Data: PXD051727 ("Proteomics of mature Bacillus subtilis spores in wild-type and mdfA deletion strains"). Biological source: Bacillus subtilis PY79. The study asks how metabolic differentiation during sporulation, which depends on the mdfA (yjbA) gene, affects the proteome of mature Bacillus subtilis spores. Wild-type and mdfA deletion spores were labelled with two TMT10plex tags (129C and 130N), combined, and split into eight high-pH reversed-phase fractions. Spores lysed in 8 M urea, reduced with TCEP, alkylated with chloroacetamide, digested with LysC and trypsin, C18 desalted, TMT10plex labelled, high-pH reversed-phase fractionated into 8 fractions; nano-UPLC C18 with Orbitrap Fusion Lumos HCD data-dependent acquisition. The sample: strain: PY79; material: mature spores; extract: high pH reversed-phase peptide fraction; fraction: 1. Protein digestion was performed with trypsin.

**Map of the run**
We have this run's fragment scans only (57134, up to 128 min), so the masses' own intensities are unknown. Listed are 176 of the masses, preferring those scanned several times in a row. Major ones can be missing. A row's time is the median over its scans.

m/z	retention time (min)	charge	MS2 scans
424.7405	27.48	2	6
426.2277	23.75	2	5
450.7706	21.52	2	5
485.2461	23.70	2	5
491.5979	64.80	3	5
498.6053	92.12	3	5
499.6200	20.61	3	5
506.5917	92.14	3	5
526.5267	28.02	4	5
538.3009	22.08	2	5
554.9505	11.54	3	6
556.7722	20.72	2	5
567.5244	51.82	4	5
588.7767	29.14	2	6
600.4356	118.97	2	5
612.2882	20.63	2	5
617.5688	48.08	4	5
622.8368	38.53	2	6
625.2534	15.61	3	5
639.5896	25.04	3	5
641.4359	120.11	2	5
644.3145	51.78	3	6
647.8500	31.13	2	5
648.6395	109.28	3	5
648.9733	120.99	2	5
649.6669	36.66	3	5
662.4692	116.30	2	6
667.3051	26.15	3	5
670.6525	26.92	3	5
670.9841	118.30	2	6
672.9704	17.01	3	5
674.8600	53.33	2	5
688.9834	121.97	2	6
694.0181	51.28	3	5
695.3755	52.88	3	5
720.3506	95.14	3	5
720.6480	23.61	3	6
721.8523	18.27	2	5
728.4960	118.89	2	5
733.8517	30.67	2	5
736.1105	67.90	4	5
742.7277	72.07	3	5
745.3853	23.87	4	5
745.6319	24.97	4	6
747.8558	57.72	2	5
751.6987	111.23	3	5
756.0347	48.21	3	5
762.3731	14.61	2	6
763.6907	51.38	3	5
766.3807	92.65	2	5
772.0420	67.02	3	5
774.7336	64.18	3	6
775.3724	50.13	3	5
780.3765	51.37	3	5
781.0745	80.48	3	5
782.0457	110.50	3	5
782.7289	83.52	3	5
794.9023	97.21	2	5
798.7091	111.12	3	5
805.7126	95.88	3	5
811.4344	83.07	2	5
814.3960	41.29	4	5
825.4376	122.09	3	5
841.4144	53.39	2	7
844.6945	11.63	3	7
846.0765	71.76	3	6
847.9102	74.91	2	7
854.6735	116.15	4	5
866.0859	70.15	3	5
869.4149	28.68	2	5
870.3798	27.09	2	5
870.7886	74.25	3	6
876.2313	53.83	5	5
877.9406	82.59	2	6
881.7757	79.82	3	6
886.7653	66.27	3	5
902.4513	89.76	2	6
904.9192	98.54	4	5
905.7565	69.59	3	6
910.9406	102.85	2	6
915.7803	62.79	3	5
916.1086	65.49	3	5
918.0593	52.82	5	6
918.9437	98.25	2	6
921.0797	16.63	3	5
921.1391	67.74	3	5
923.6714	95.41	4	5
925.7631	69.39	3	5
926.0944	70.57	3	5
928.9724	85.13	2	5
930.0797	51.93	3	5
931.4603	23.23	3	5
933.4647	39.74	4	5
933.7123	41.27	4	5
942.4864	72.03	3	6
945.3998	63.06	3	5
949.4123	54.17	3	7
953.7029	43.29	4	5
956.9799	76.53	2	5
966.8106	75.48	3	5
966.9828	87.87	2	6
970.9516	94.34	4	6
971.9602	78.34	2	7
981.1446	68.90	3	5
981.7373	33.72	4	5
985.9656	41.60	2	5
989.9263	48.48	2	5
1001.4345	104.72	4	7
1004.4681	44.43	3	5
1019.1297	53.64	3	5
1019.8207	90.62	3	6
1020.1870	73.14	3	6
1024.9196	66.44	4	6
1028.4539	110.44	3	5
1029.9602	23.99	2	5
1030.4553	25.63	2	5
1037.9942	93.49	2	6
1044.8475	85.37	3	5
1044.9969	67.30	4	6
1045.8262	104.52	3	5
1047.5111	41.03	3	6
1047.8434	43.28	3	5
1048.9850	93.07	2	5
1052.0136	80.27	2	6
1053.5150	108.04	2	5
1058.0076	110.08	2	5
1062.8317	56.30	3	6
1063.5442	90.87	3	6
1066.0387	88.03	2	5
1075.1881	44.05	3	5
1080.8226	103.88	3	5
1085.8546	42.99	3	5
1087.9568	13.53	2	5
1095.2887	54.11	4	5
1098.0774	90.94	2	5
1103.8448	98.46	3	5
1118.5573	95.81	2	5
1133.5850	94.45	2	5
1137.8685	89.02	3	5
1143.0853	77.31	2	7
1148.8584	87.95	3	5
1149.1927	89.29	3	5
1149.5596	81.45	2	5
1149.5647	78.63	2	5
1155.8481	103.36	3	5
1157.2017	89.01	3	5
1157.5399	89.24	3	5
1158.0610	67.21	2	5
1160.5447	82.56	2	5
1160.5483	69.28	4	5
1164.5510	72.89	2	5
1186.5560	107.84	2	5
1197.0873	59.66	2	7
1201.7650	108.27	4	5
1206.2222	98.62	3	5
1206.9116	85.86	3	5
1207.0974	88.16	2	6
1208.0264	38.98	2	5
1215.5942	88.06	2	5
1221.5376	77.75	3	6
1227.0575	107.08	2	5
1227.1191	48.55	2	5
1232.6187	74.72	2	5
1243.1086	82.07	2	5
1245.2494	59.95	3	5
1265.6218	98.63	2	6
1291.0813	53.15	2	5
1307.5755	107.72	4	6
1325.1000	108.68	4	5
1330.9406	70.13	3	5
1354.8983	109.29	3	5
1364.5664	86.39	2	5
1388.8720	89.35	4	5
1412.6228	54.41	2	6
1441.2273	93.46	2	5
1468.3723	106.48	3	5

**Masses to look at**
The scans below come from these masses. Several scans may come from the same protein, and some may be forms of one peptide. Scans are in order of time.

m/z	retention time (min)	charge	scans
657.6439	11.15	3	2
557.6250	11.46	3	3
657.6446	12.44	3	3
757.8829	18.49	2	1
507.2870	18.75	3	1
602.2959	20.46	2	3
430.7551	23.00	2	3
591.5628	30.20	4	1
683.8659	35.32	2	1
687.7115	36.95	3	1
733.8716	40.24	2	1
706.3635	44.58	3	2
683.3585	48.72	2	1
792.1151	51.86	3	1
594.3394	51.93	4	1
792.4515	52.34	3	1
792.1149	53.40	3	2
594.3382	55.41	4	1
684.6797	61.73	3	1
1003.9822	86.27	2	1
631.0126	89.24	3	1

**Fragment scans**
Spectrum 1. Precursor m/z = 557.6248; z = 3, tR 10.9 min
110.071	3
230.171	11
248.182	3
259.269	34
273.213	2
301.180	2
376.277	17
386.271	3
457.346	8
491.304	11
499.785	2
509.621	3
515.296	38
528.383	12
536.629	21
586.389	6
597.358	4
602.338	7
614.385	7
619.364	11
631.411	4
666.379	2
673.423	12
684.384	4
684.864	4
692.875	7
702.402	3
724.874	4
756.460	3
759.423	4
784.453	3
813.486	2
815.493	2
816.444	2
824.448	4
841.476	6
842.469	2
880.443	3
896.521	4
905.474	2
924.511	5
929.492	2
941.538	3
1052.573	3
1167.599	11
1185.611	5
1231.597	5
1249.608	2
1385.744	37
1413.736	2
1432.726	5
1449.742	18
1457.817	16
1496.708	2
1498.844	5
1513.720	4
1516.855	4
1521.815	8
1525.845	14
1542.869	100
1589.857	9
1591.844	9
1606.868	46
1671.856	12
Identified fragments:
- 376.28: y1 +K[+229.1629]
- 491.30: y2 +D
- 619.36: y3 +Q
- 386.27: b1 +[+229.1629]-R
- 614.39: b3 +VE
- 905.47: b6 +SM[+15.9949]G
- 602.34: y3-NH3
- 301.18: y3-H2O 2+
- 702.40: y4-CH4SO
- 759.42: y5-CH4SO
- 597.36: b3-NH3
- 684.38: b4-NH3
- 784.45: b5-CH4SO
- 841.48: b6-CH4SO
- 1231.60: b9-CH4SO
- 457.35: a2
- 586.39: a3
- 230.17: intact tag
Peptide: [+229.1629]-RVESM[+15.9949]GM[+15.9949]QDK[+229.1629]
Confidence: strong
Next best: -

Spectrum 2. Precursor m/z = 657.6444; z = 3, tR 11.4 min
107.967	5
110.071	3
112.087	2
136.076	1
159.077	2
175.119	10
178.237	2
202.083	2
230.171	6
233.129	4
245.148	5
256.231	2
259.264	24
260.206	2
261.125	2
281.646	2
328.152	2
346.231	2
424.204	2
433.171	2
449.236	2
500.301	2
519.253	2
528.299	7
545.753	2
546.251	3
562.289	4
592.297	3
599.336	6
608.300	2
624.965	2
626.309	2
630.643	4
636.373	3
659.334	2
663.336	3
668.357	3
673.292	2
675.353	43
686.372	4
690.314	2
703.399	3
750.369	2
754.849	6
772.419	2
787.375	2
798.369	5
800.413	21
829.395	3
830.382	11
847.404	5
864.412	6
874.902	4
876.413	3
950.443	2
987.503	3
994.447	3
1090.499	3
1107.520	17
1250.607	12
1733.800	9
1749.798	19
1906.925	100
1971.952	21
Identified fragments:
- 175.12: y1 +R
- 245.15: y4 2+ +ASR
- 675.35: y6 +GE
- 847.40: y8 +GD
- 424.20: y8 2+
- 1107.52: y10 +PY
- 690.31: y13 2+ +ASN
- 592.30: b3 +[+229.1629]-M[+15.9949]SQ
- 663.34: b4 +A
- 750.37: b5 +S
- 864.41: b6 +N
- 829.40: y8-H2O
- 830.38: y8-NH3
- 1090.50: y10-NH3
- 545.75: y10-NH3 2+
- 528.30: b3-CH4SO
- 599.34: b4-CH4SO
- 686.37: b5-CH4SO
- 800.41: b6-CH4SO
- 433.17: internal PYGD
- 112.09: immonium R-NH3
- 136.08: immonium Y
- 230.17: intact tag
Peptide: [+229.1629]-M[+15.9949]SQASNPYGDGEASRR
Confidence: very strong
Next best: -

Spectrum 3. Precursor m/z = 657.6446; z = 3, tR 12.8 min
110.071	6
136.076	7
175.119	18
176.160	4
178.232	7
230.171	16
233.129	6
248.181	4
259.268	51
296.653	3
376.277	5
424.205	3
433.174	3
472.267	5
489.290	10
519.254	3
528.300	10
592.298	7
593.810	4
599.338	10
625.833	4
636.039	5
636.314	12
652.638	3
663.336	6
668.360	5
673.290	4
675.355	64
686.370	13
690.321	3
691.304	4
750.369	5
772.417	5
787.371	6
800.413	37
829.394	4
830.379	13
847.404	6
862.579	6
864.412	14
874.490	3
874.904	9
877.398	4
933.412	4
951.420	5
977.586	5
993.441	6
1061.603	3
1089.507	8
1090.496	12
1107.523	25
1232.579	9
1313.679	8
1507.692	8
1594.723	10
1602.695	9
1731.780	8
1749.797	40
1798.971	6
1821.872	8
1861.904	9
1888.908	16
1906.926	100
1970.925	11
Same precursor as scan 2. Shared peaks include that scan's b5, b6, y1, y6, y8, y8 2+, y10 and y13 2+.
Identified fragments:
- 175.12: y1 +R
- 489.29: y4 +ASR
- 675.36: y6 +GE
- 847.40: y8 +GD
- 424.21: y8 2+
- 1107.52: y10 +PY
- 690.32: y13 2+ +ASN
- 1507.69: y14 +Q
- 1594.72: y15 +S
- 592.30: b3 +[+229.1629]-M[+15.9949]SQ
- 663.34: b4 +A
- 750.37: b5 +S
- 864.41: b6 +N
- 472.27: y4-NH3
- 829.39: y8-H2O
- 830.38: y8-NH3
- 993.44: y9-NH3
- 1089.51: y10-H2O
- 1090.50: y10-NH3
- 528.30: b3-CH4SO
- 599.34: b4-CH4SO
- 686.37: b5-CH4SO
- 800.41: b6-CH4SO
- 1232.58: b10-CH4SO
- 636.31: precursor-CH4SO 3+
- 1970.93: precursor
- 433.17: internal PYGD
- 136.08: immonium Y
- 230.17: intact tag
Peptide: [+229.1629]-M[+15.9949]SQASNPYGDGEASRR
Confidence: very strong
Next best: -

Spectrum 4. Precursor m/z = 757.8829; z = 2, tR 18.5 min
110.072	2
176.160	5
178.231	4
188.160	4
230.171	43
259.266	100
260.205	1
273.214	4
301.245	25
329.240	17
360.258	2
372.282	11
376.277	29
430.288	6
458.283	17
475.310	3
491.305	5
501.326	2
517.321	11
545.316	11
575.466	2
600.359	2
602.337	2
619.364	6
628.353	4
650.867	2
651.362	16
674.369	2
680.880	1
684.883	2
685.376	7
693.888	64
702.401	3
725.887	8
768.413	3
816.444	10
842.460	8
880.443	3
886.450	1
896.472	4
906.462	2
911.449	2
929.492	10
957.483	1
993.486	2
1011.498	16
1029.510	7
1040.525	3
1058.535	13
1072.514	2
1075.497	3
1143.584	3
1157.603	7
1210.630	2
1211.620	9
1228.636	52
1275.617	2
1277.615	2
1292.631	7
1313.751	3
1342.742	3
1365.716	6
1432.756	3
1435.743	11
Relative to scan 1, this peptide measures about 156.10 Da lighter. Shared peaks include scan 1's y1, y2 and y3. Shifted by that mass: that scan's b3 to 458.28 (b2 here).
Identified fragments:
- 376.28: y1 +K[+229.1629]
- 491.31: y2 +D
- 619.36: y3 +Q
- 329.24: b1 +[+229.1629]-V
- 458.28: b2 +E
- 545.32: b3 +S
- 602.34: y3-NH3
- 702.40: y4-CH4SO
- 906.46: y6-CH4SO
- 993.49: y7-CH4SO
- 628.35: b4-CH4SO
- 685.38: b5-CH4SO
- 1075.50: b8-CH4SO
- 301.25: a1
- 430.29: a2
- 517.32: a3
- 725.89: precursor-CH4SO 2+
- 230.17: intact tag
Peptide: [+229.1629]-VESM[+15.9949]GM[+15.9949]QDK[+229.1629]
Confidence: very strong
Next best: -

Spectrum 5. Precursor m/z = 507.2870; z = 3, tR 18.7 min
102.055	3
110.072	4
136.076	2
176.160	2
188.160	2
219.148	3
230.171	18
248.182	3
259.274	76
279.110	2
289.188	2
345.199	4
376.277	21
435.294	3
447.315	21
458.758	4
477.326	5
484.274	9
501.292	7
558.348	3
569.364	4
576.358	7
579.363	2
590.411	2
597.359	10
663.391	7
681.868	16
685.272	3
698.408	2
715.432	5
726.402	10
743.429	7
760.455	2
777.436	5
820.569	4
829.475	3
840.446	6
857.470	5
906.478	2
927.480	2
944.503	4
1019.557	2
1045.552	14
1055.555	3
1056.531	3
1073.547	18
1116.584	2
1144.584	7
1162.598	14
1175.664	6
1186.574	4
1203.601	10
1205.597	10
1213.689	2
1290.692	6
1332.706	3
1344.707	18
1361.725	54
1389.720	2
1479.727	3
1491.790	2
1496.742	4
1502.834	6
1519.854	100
Identified fragments:
- 376.28: y1 +K[+229.1629]
- 447.32: y2 +A
- 576.36: y3 +E
- 663.39: y4 +S
- 777.44: y5 +N
- 906.48: y6 +E
- 1019.56: y7 +L
- 1175.66: y8 +R
- 345.20: b1 +[+229.1629]-D
- 743.43: b4 +RLE
- 857.47: b5 +N
- 944.50: b6 +S
- 1073.55: b7 +E
- 1144.58: b8 +A
- 558.35: y3-H2O
- 484.27: b2-NH3
- 597.36: b3-NH3
- 726.40: b4-NH3
- 840.45: b5-NH3
- 927.48: b6-NH3
- 1056.53: b7-NH3
- 715.43: a4
- 829.48: a5
- 1045.55: a7
- 1116.58: a8
- 1519.85: precursor
- 102.06: immonium E
- 230.17: intact tag
Peptide: [+229.1629]-DRLENSEAK[+229.1629]
Confidence: very strong
Next best: -

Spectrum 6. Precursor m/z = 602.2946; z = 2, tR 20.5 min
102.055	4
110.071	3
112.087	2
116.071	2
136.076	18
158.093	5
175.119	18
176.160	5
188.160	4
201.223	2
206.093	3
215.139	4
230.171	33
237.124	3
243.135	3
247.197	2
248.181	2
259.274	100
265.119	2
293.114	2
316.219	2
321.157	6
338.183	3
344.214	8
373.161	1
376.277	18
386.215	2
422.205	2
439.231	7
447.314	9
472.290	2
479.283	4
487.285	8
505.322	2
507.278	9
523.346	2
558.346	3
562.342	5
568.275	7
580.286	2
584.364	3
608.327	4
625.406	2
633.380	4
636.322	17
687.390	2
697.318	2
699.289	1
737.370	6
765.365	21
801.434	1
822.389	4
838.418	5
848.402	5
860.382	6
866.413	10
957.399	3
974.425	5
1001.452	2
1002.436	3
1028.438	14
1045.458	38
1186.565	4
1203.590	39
Identified fragments:
- 175.12: y1 +R
- 338.18: y2 +Y
- 439.23: y3 +T
- 568.28: y4 +E
- 697.32: y5 +E
- 860.38: y6 +Y
- 344.21: b1 +[+229.1629]-N
- 507.28: b2 +Y
- 636.32: b3 +E
- 765.37: b4 +E
- 866.41: b5 +T
- 158.09: y1-NH3
- 321.16: y2-NH3
- 422.21: y3-NH3
- 848.40: b5-H2O
- 316.22: a1
- 479.28: a2
- 608.33: a3
- 737.37: a4
- 838.42: a5
- 1203.59: precursor
- 102.06: immonium E
- 112.09: immonium R-NH3
- 136.08: immonium Y
- 230.17: intact tag
Peptide: [+229.1629]-NYEETYR
Confidence: very strong
Next best: -

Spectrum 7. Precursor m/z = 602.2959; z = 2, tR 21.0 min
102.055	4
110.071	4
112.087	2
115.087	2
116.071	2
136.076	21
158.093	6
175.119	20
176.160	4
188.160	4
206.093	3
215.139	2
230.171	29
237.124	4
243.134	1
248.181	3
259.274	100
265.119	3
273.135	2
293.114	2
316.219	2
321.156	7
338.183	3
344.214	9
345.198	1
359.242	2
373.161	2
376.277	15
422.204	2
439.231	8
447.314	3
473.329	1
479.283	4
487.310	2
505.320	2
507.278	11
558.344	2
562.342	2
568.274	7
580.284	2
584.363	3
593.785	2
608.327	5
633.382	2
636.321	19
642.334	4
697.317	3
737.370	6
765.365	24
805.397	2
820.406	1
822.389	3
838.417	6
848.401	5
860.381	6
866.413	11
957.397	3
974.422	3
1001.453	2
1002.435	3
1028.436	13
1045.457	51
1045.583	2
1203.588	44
The same precursor as scan 6. Shared peaks include scan 6's b4, b5, y1, y2, y3, y4, y5 and y6.
Identified fragments:
- 175.12: y1 +R
- 338.18: y2 +Y
- 439.23: y3 +T
- 568.27: y4 +E
- 697.32: y5 +E
- 860.38: y6 +Y
- 344.21: b1 +[+229.1629]-N
- 507.28: b2 +Y
- 636.32: b3 +E
- 765.37: b4 +E
- 866.41: b5 +T
- 158.09: y1-NH3
- 321.16: y2-NH3
- 422.20: y3-NH3
- 848.40: b5-H2O
- 316.22: a1
- 479.28: a2
- 608.33: a3
- 737.37: a4
- 838.42: a5
- 593.79: precursor-NH3 2+
- 1203.59: precursor
- 102.06: immonium E
- 112.09: immonium R-NH3
- 136.08: immonium Y
- 230.17: intact tag
Peptide: [+229.1629]-NYEETYR
Confidence: very strong
Next best: -

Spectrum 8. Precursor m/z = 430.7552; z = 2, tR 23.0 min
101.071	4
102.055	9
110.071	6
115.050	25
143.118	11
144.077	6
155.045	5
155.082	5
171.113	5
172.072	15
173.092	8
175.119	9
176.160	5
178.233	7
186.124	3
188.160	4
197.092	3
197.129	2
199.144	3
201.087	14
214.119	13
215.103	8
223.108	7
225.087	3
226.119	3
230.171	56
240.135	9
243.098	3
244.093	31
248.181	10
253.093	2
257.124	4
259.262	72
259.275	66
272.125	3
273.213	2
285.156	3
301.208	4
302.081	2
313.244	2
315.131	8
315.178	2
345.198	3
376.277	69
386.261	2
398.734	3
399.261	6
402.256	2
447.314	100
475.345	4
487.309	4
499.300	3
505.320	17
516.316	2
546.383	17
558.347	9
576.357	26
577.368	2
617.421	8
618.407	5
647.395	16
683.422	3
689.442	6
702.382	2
Identified fragments: no ion series assigned
Peptide: not identified

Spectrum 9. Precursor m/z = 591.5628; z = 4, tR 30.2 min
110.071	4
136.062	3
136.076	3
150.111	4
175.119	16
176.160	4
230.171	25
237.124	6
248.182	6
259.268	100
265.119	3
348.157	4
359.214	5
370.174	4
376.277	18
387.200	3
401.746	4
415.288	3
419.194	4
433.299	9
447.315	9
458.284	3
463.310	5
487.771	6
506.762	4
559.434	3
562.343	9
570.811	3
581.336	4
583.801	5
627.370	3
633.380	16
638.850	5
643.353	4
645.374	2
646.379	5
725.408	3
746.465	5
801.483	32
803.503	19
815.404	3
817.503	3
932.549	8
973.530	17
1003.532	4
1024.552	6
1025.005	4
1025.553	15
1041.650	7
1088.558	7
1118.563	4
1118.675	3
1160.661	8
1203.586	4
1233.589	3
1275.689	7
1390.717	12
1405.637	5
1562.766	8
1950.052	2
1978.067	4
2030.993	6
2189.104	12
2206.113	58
Identified fragments:
- 175.12: y1 +R
- 387.20: y3 +PD
- 801.48: y5 +GK[+229.1629]
- 973.53: y7 +GD
- 1088.56: y8 +D
- 1203.59: y9 +D
- 803.50: b3 +[+229.1629]-K[+229.1629]TD
- 932.55: b4 +E
- 1160.66: b6 +LD
- 1275.69: b7 +D
- 1390.72: b8 +D
- 1562.77: b10 +GD
- 370.17: y3-NH3
- 559.43: a1
- 627.37: internal DGK[+229.1629]P
- 230.17: intact tag
Peptide: [+229.1629]-K[+229.1629]TDELDDDGDGK[+229.1629]PDR
Confidence: very strong
Next best: -

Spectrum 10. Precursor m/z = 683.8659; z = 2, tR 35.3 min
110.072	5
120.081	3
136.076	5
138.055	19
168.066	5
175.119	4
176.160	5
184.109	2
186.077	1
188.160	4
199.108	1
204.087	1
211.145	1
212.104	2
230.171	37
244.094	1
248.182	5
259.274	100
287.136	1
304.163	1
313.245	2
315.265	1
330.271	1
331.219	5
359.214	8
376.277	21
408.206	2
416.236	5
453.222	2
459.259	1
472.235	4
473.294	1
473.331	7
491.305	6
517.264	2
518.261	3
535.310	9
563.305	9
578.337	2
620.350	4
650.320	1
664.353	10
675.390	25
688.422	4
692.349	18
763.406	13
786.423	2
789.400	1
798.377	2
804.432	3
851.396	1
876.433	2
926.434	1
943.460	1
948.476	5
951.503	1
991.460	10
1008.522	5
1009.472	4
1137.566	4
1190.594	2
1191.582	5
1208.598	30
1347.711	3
Identified fragments:
- 376.28: y1 +K[+229.1629]
- 491.31: y2 +D
- 578.34: y3 +S
- 675.39: y4 +P
- 804.43: y5 +E
- 951.50: y6 +F
- 1008.52: y7 +G
- 359.21: b1 +[+229.1629]-E
- 416.24: b2 +G
- 563.31: b3 +F
- 692.35: b4 +E
- 789.40: b5 +P
- 876.43: b6 +S
- 991.46: b7 +D
- 473.29: y2-H2O
- 786.42: y5-H2O
- 331.22: a1
- 535.31: a3
- 664.35: a4
- 120.08: immonium F
- 230.17: intact tag
Peptide: [+229.1629]-EGFEPSDK[+229.1629]
Confidence: very strong
Next best: -

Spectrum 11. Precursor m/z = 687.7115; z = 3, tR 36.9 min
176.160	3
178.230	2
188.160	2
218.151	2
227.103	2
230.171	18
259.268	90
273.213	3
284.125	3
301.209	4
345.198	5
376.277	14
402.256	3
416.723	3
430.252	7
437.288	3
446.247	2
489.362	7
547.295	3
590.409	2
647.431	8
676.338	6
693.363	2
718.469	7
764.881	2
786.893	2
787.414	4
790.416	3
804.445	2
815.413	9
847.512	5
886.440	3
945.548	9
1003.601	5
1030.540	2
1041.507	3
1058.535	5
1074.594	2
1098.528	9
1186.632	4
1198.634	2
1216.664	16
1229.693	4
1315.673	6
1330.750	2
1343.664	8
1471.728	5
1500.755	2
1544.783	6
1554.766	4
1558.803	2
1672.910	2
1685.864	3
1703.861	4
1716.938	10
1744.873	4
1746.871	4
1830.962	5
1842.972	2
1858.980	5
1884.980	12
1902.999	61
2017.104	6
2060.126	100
Identified fragments:
- 376.28: y1 +K[+229.1629]
- 489.36: y2 +L
- 590.41: y3 +T
- 647.43: y4 +G
- 718.47: y5 +A
- 847.51: y6 +E
- 1003.60: y8 +GV
- 1229.69: y10 +PE
- 1716.94: y14
- 345.20: b1 +[+229.1629]-D
- 446.25: b2 +T
- 547.30: b3 +T
- 676.34: b4 +E
- 416.72: b5 2+ +R
- 1058.54: b7 +PE
- 1343.66: b10 +GVE
- 1471.73: b12 +AG
- 786.89: b13 2+ +T
- 1685.86: b14 +L
- 815.41: b5-NH3
- 1041.51: b7-NH3
- 1098.53: b8-NH3
- 1554.77: b13-H2O
- 1030.54: a7
- 1315.67: a10
- 284.13: internal PEG
- 230.17: intact tag
Peptide: [+229.1629]-DTTERPEGVEAGTLK[+229.1629]
Confidence: very strong
Next best: -

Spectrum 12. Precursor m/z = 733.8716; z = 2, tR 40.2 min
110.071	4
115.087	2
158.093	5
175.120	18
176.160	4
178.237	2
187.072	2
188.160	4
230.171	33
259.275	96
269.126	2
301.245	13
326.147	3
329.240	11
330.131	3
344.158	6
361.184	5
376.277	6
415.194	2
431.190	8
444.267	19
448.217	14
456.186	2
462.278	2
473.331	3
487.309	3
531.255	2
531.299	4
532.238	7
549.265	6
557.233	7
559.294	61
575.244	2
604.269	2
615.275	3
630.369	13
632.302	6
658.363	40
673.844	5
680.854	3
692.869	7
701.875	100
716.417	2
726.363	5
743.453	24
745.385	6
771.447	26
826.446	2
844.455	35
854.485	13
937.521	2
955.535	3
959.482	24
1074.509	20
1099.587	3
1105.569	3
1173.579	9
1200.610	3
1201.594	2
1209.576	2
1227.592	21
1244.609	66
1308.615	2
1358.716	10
Identified fragments:
- 175.12: y1 +R
- 361.18: y3 +GE
- 448.22: y4 +S
- 549.27: y5 +T
- 329.24: b1 +[+229.1629]-V
- 444.27: b2 +D
- 559.29: b3 +D
- 658.36: b4 +V
- 771.45: b5 +I
- 158.09: y1-NH3
- 344.16: y3-NH3
- 431.19: y4-NH3
- 531.26: y5-H2O
- 532.24: y5-NH3
- 632.30: y6-CH4SO
- 745.39: y7-CH4SO
- 844.46: y8-CH4SO
- 959.48: y9-CH4SO
- 1074.51: y10-CH4SO
- 854.49: b6-CH4SO
- 955.54: b7-CH4SO
- 1099.59: b9-CH4SO
- 301.25: a1
- 531.30: a3
- 630.37: a4
- 743.45: a5
- 701.88: precursor-CH4SO 2+
- 330.13: internal DDV
- 230.17: intact tag
Peptide: [+229.1629]-VDDVIM[+15.9949]TSGER
Confidence: very strong
Next best: -

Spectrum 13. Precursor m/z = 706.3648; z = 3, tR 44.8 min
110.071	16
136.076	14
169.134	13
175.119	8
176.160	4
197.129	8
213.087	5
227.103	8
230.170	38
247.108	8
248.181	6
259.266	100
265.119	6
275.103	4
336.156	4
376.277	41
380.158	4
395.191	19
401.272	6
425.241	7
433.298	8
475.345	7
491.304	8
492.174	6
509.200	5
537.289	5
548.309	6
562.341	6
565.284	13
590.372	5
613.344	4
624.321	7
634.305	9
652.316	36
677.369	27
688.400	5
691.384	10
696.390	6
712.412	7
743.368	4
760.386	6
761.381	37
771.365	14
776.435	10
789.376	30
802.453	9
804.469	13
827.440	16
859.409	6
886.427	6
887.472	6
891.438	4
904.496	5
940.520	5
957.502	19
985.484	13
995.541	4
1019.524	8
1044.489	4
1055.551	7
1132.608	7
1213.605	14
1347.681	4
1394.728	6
Identified fragments:
- 376.28: y1 +K[+229.1629]
- 491.30: y2 +D
- 677.37: y4 +GE
- 776.44: y5 +V
- 904.50: y6 +Q
- 1019.52: y7 +D
- 1132.61: y8 +L
- 565.28: b3 +[+229.1629]-DGY
- 652.32: b4 +S
- 789.38: b5 +H
- 395.19: b5 2+
- 886.43: b6 +P
- 1213.61: b9 +VLD
- 887.47: y6-NH3
- 634.31: b4-H2O
- 771.37: b5-H2O
- 537.29: a3
- 624.32: a4
- 761.38: a5
- 425.24: internal PVLD
- 110.07: immonium H
- 136.08: immonium Y
- 230.17: intact tag
Peptide: [+229.1629]-DGYSHPVLDQVGEDK[+229.1629]
Confidence: very strong
Next best: -

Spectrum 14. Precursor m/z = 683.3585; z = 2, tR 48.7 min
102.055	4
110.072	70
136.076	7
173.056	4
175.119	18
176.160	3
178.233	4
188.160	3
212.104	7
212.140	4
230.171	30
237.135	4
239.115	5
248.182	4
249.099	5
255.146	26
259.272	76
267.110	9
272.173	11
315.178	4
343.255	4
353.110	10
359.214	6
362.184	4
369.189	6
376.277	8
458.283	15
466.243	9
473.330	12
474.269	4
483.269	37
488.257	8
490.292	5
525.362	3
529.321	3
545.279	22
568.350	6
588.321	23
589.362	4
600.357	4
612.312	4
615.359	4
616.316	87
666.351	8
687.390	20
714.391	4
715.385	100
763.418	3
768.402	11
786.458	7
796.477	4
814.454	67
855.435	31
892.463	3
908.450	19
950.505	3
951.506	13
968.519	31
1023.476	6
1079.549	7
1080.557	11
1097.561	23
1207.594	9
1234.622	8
Identified fragments:
- 175.12: y1 +R
- 474.27: y4 +AID
- 908.45: y8
- 1023.48: y9 +N[+0.9840]
- 343.26: b1 +[+229.1629]-L
- 458.28: b2 +N[+0.9840]
- 529.32: b3 +A
- 600.36: b4 +A
- 763.42: b5 +Y
- 892.46: b6 +E
- 102.06: immonium E
- 136.08: immonium Y
- 230.17: intact tag
Peptide: [+229.1629]-LN[+0.9840]AAYEAIDR
Confidence: moderate
Next best: -

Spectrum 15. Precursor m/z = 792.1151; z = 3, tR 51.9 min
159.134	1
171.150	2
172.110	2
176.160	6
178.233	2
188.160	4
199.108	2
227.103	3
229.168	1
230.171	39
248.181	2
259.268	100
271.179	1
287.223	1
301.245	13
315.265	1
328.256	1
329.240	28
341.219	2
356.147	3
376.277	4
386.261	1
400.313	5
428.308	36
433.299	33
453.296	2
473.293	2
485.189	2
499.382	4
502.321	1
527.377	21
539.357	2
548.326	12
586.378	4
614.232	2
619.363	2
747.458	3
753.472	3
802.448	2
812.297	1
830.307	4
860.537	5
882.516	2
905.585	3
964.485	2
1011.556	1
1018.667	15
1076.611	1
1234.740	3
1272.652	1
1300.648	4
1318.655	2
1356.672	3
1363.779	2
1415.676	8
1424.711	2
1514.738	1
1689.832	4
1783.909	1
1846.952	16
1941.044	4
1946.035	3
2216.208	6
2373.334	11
Identified fragments:
- 376.28: y1 +K[+229.1629]
- 433.30: y2 +G
- 548.33: y3 +N[+0.9840]
- 905.59: y4 +K[+229.1629]
- 453.30: y4 2+
- 1018.67: y5 +I
- 1234.74: y7 +TD
- 1363.78: y8 +E
- 329.24: b1 +[+229.1629]-V
- 428.31: b2 +V
- 527.38: b3 +V
- 753.47: b5 +PE
- 882.52: b6 +E
- 1011.56: b7 +E
- 1356.67: b10 +ETD
- 301.25: a1
- 400.31: a2
- 499.38: a3
- 199.11: internal PE-CO
- 227.10: internal PE
- 356.15: internal PEE
- 473.29: internal K[+229.1629]N[+0.9840]
- 485.19: internal PEEE
- 586.38: internal DIK[+229.1629]
- 614.23: internal PEEEE
- 230.17: intact tag
Peptide: [+229.1629]-VVVPEEEETDIK[+229.1629]N[+0.9840]GK[+229.1629]
Confidence: very strong
Next best: -

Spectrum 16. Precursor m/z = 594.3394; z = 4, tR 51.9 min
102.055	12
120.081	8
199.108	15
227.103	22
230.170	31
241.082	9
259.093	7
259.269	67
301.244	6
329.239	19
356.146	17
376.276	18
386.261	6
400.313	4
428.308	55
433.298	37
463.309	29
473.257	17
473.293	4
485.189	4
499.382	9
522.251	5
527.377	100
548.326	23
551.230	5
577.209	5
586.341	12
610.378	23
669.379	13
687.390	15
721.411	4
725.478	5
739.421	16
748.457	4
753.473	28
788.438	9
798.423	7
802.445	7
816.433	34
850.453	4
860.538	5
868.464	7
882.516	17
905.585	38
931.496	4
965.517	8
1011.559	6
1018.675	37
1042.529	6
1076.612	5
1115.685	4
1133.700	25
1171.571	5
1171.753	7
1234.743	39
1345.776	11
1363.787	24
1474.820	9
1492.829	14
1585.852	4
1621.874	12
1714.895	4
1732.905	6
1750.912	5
Same neutral mass as scan 15, in a different charge state and at about the same time. The peaks in common include that scan's b7, y1, y2, y3, y4, y5, y7 and y8.
Identified fragments:
- 376.28: y1 +K[+229.1629]
- 433.30: y2 +G
- 548.33: y3 +N[+0.9840]
- 905.59: y4 +K[+229.1629]
- 1018.68: y5 +I
- 1133.70: y6 +D
- 1234.74: y7 +T
- 1363.79: y8 +E
- 1492.83: y9 +E
- 1621.87: y10 +E
- 1750.91: y11 +E
- 329.24: b1 +[+229.1629]-V
- 428.31: b2 +V
- 527.38: b3 +V
- 753.47: b5 +PE
- 882.52: b6 +E
- 1011.56: b7 +E
- 1115.69: y6-H2O
- 1345.78: y8-H2O
- 1474.82: y9-H2O
- 1732.91: y11-H2O
- 965.52: y13-NH3 2+
- 301.24: a1
- 400.31: a2
- 499.38: a3
- 725.48: a5
- 199.11: internal PE-CO
- 227.10: internal PE
- 241.08: internal EE-H2O
- 259.09: internal EE
- 356.15: internal PEE
- 473.29: internal K[+229.1629]N[+0.9840]
- 485.19: internal PEEE
- 102.06: immonium E
- 230.17: intact tag
Peptide: [+229.1629]-VVVPEEEETDIK[+229.1629]N[+0.9840]GK[+229.1629]
Confidence: very strong
Next best: -

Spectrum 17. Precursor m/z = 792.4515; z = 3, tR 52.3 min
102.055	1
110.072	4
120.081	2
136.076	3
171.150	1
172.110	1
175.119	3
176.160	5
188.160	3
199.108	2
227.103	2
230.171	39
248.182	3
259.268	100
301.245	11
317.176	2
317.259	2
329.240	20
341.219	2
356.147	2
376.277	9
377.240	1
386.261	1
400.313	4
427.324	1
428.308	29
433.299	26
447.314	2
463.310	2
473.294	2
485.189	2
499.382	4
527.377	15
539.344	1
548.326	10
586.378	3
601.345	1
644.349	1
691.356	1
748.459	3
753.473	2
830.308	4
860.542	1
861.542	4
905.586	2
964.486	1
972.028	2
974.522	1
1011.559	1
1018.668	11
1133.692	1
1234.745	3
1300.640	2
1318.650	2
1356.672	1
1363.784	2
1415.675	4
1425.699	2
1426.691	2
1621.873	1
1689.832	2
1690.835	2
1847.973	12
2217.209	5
Identified fragments:
- 376.28: y1 +K[+229.1629]
- 433.30: y2 +G
- 548.33: y3 +N[+0.9840]
- 905.59: y4 +K[+229.1629]
- 1018.67: y5 +I
- 1133.69: y6 +D
- 1234.75: y7 +T
- 1363.78: y8 +E
- 1621.87: y10 +EE
- 1847.97: y12 +PE
- 329.24: b1 +[+229.1629]-V
- 428.31: b2 +V
- 527.38: b3 +V
- 753.47: b5 +PE
- 1011.56: b7 +EE
- 1356.67: b10 +ETD
- 301.25: a1
- 400.31: a2
- 499.38: a3
- 199.11: internal PE-CO
- 227.10: internal PE
- 356.15: internal PEE
- 473.29: internal K[+229.1629]N[+0.9840]
- 485.19: internal PEEE
- 586.38: internal DIK[+229.1629]
- 102.06: immonium E
- 230.17: intact tag
Peptide: [+229.1629]-VVVPEEEETDIK[+229.1629]N[+0.9840]GK[+229.1629] isolated at M+1
Confidence: strong
Next best: -

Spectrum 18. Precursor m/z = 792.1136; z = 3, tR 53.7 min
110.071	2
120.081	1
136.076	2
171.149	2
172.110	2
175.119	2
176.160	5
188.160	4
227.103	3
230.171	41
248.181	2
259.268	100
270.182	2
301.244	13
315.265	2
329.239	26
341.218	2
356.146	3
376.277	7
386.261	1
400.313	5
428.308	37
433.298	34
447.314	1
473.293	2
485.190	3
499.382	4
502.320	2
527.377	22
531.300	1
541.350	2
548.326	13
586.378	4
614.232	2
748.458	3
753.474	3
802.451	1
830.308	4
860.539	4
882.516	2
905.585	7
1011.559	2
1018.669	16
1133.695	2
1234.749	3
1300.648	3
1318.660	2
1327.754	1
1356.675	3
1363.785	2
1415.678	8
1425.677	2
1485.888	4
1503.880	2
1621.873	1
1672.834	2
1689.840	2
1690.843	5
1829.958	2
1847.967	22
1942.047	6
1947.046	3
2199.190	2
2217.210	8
Same precursor as scan 15, but 2 min later. The peaks in common include scan 15's b10, y1, y2, y3, y4, y5, y7 and y8.
Identified fragments:
- 376.28: y1 +K[+229.1629]
- 433.30: y2 +G
- 548.33: y3 +N[+0.9840]
- 905.59: y4 +K[+229.1629]
- 1018.67: y5 +I
- 1133.70: y6 +D
- 1234.75: y7 +T
- 1363.79: y8 +E
- 1621.87: y10 +EE
- 1847.97: y12 +PE
- 1947.05: y13 +V
- 329.24: b1 +[+229.1629]-V
- 428.31: b2 +V
- 527.38: b3 +V
- 753.47: b5 +PE
- 882.52: b6 +E
- 1011.56: b7 +E
- 1356.68: b10 +ETD
- 1942.05: b13 +IK[+229.1629]N[+0.9840]
- 531.30: y3-NH3
- 1829.96: y12-H2O
- 301.24: a1
- 400.31: a2
- 499.38: a3
- 227.10: internal PE
- 356.15: internal PEE
- 473.29: internal K[+229.1629]N[+0.9840]
- 485.19: internal PEEE
- 586.38: internal DIK[+229.1629]
- 614.23: internal PEEEE
- 230.17: intact tag
Peptide: [+229.1629]-VVVPEEEETDIK[+229.1629]N[+0.9840]GK[+229.1629]
Confidence: very strong
Next best: -

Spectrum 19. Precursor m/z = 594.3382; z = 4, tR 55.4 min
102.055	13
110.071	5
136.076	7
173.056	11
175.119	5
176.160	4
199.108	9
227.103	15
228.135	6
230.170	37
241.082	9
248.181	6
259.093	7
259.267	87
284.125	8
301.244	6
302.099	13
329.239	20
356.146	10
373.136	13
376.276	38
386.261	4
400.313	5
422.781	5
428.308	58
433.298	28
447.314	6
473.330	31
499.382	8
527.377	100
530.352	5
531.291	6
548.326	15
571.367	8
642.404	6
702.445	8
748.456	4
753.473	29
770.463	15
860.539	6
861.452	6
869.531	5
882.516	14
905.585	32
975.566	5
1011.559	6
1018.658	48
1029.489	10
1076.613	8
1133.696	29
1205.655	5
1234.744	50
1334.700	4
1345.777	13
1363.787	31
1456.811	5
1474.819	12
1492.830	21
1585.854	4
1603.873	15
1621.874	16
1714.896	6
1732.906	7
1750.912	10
Same neutral mass as scan 15, at another charge, but 4 min later. The peaks in common include that scan's b6, b7, y1, y2, y3, y4, y7 and y8.
Identified fragments:
- 376.28: y1 +K[+229.1629]
- 433.30: y2 +G
- 548.33: y3 +N[+0.9840]
- 905.59: y4 +K[+229.1629]
- 1133.70: y6 +DI
- 1234.74: y7 +T
- 1363.79: y8 +E
- 1492.83: y9 +E
- 1621.87: y10 +E
- 1750.91: y11 +E
- 329.24: b1 +[+229.1629]-V
- 428.31: b2 +V
- 527.38: b3 +V
- 753.47: b5 +PE
- 882.52: b6 +E
- 1011.56: b7 +E
- 1345.78: y8-H2O
- 1474.82: y9-H2O
- 1603.87: y10-H2O
- 1732.91: y11-H2O
- 301.24: a1
- 400.31: a2
- 499.38: a3
- 173.06: internal N[+0.9840]G
- 199.11: internal PE-CO
- 227.10: internal PE
- 241.08: internal EE-H2O
- 259.09: internal EE
- 356.15: internal PEE
- 102.06: immonium E
- 230.17: intact tag
Peptide: [+229.1629]-VVVPEEEETDIK[+229.1629]N[+0.9840]GK[+229.1629]
Confidence: very strong
Next best: -

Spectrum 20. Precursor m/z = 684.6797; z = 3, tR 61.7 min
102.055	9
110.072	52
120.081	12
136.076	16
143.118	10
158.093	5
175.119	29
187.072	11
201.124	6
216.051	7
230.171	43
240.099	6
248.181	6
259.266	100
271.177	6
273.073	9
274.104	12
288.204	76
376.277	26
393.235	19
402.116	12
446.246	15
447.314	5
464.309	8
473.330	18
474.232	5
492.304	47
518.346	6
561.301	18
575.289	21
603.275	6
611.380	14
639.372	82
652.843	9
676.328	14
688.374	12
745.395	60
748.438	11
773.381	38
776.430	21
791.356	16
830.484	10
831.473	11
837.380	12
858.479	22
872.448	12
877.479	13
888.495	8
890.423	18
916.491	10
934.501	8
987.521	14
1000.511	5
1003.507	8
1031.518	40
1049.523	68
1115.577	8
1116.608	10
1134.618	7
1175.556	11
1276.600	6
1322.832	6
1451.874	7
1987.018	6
Identified fragments:
- 175.12: y1 +R
- 288.20: y2 +I
- 561.30: y5 +SAD
- 676.33: y6 +D
- 791.36: y7 +D
- 890.42: y8 +V
- 1003.51: y9 +I
- 1175.56: y11 +GD
- 1276.60: y12 +T
- 393.24: b1 +[+229.1629]-Y
- 492.30: b2 +V
- 639.37: b3 +F
- 776.43: b4 +H
- 877.48: b5 +T
- 934.50: b6 +G
- 1049.52: b7 +D
- 158.09: y1-NH3
- 271.18: y2-NH3
- 916.49: b6-H2O
- 1031.52: b7-H2O
- 464.31: a2
- 611.38: a3
- 748.44: a4
- 187.07: internal AD
- 274.10: internal TGD
- 110.07: immonium H
- 120.08: immonium F
- 136.08: immonium Y
- 230.17: intact tag
Peptide: [+229.1629]-YVFHTGDIVDDSADIR
Confidence: very strong
Next best: -

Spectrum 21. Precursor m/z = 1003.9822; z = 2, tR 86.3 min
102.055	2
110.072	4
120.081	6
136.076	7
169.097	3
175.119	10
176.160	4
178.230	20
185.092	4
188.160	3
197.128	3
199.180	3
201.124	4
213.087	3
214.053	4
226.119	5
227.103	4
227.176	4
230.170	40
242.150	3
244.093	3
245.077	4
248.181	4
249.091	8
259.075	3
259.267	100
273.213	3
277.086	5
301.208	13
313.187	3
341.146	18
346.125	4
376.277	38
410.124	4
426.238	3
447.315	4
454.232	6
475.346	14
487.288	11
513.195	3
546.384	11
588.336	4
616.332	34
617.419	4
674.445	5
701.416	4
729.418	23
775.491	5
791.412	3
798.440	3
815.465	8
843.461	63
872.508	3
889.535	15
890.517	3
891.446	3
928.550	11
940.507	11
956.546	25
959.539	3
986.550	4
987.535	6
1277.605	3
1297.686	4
Identified fragments:
- 410.12: y3 +M[+15.9949]ED
- 301.21: b1 +[+229.1629]-A
- 487.29: b2 +W
- 616.33: b3 +E
- 729.42: b4 +L
- 843.46: b5 +N
- 956.55: b6 +L
- 245.08: y2-H2O
- 346.13: y3-CH4SO
- 273.21: a1
- 588.34: a3
- 815.47: a5
- 928.55: a6
- 226.12: internal PAG
- 244.09: internal AGD
- 341.15: internal PAGD
- 454.23: internal PAGDL
- 102.06: immonium E
- 230.17: intact tag
Peptide: [+229.1629]-AWELNLPAGDLSTM[+15.9949]ED
Confidence: strong
Next best: -

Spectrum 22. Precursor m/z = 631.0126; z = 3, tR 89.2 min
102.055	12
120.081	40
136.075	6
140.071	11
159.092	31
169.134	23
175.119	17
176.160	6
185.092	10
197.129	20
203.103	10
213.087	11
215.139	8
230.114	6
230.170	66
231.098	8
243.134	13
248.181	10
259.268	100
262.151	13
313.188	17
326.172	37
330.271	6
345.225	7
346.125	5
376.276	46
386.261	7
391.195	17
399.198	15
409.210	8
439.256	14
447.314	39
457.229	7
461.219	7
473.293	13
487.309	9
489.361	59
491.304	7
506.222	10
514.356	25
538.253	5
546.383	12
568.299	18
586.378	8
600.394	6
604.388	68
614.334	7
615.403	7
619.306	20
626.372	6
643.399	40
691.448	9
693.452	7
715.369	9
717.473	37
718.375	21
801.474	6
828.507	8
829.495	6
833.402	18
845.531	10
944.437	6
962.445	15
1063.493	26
Identified fragments:
- 489.36: y2 +K[+229.1629]L
- 604.39: y3 +D
- 717.47: y4 +I
- 845.53: y5 +Q
- 231.10: b2 +ET
- 586.38: y3-H2O
- 828.51: y5-NH3
- 213.09: b2-H2O
- 409.21: b4-H2O
- 538.25: b5-H2O
- 102.06: a1
- 203.10: a2
- 326.17: internal PVE
- 439.26: internal PVEL
- 506.22: internal EFTQ
- 568.30: internal PVELE
- 715.37: internal PVELEF
- 120.08: immonium F
- 230.17: intact tag
Peptide: ETPVELEFTQIDK[+229.1629]L
Confidence: strong
Next best: -

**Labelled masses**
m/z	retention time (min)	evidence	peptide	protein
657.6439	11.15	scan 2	[+229.1629]-M[+15.9949]SQASNPYGDGEASRR	mnaA
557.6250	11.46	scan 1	[+229.1629]-RVESM[+15.9949]GM[+15.9949]QDK[+229.1629]	nusG
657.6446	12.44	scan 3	[+229.1629]-M[+15.9949]SQASNPYGDGEASRR	mnaA
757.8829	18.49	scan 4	[+229.1629]-VESM[+15.9949]GM[+15.9949]QDK[+229.1629]	nusG
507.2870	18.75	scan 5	[+229.1629]-DRLENSEAK[+229.1629]	acsA
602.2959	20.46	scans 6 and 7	[+229.1629]-NYEETYR	acsA
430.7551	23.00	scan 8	unlabelled	-
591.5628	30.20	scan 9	[+229.1629]-K[+229.1629]TDELDDDGDGK[+229.1629]PDR	yvnB
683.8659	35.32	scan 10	[+229.1629]-EGFEPSDK[+229.1629]	acsA
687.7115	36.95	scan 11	[+229.1629]-DTTERPEGVEAGTLK[+229.1629]	mnaA
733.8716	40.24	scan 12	[+229.1629]-VDDVIM[+15.9949]TSGER	acsA
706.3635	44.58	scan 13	[+229.1629]-DGYSHPVLDQVGEDK[+229.1629]	mnaA
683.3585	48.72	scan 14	[+229.1629]-LN[+0.9840]AAYEAIDR (uncertain)	acsA, if the peptide is right
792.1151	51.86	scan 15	[+229.1629]-VVVPEEEETDIK[+229.1629]N[+0.9840]GK[+229.1629]	nusG
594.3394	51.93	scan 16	[+229.1629]-VVVPEEEETDIK[+229.1629]N[+0.9840]GK[+229.1629]	nusG
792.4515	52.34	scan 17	[+229.1629]-VVVPEEEETDIK[+229.1629]N[+0.9840]GK[+229.1629] isolated at M+1	nusG
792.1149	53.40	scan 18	[+229.1629]-VVVPEEEETDIK[+229.1629]N[+0.9840]GK[+229.1629]	nusG
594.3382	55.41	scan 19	[+229.1629]-VVVPEEEETDIK[+229.1629]N[+0.9840]GK[+229.1629]	nusG
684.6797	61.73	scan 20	[+229.1629]-YVFHTGDIVDDSADIR	yvnB
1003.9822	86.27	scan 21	[+229.1629]-AWELNLPAGDLSTM[+15.9949]ED	acsA
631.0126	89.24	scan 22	ETPVELEFTQIDK[+229.1629]L	nusG

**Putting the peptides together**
- Scans 1, 4, 15, 16, 17, 18, 19 and 22: 4 peptides of Transcription termination/antitermination protein NusG (nusG, Q06795). These scans cover residues 25-34, 38-52 and 164-177 of its 177 residues.
- Scans 2, 3, 11 and 13: 3 peptides of UDP-N-acetylglucosamine 2-epimerase (mnaA, P39131). These scans cover residues 186-200, 303-317 and 343-358 of its 380 residues.
- Scans 5, 6, 7, 10, 12 and 21: 5 peptides of Acetyl-coenzyme A synthetase (acsA, P39062). These scans cover residues 17-23, 140-148, 456-466, 507-514 and 557-572 of its 572 residues. Scan 14 may belong here too.
- Scans 9 and 20: 2 peptides of Uncharacterized protein YvnB (yvnB, O34986). These scans cover residues 957-972 and 1121-1135 of its 1289 residues.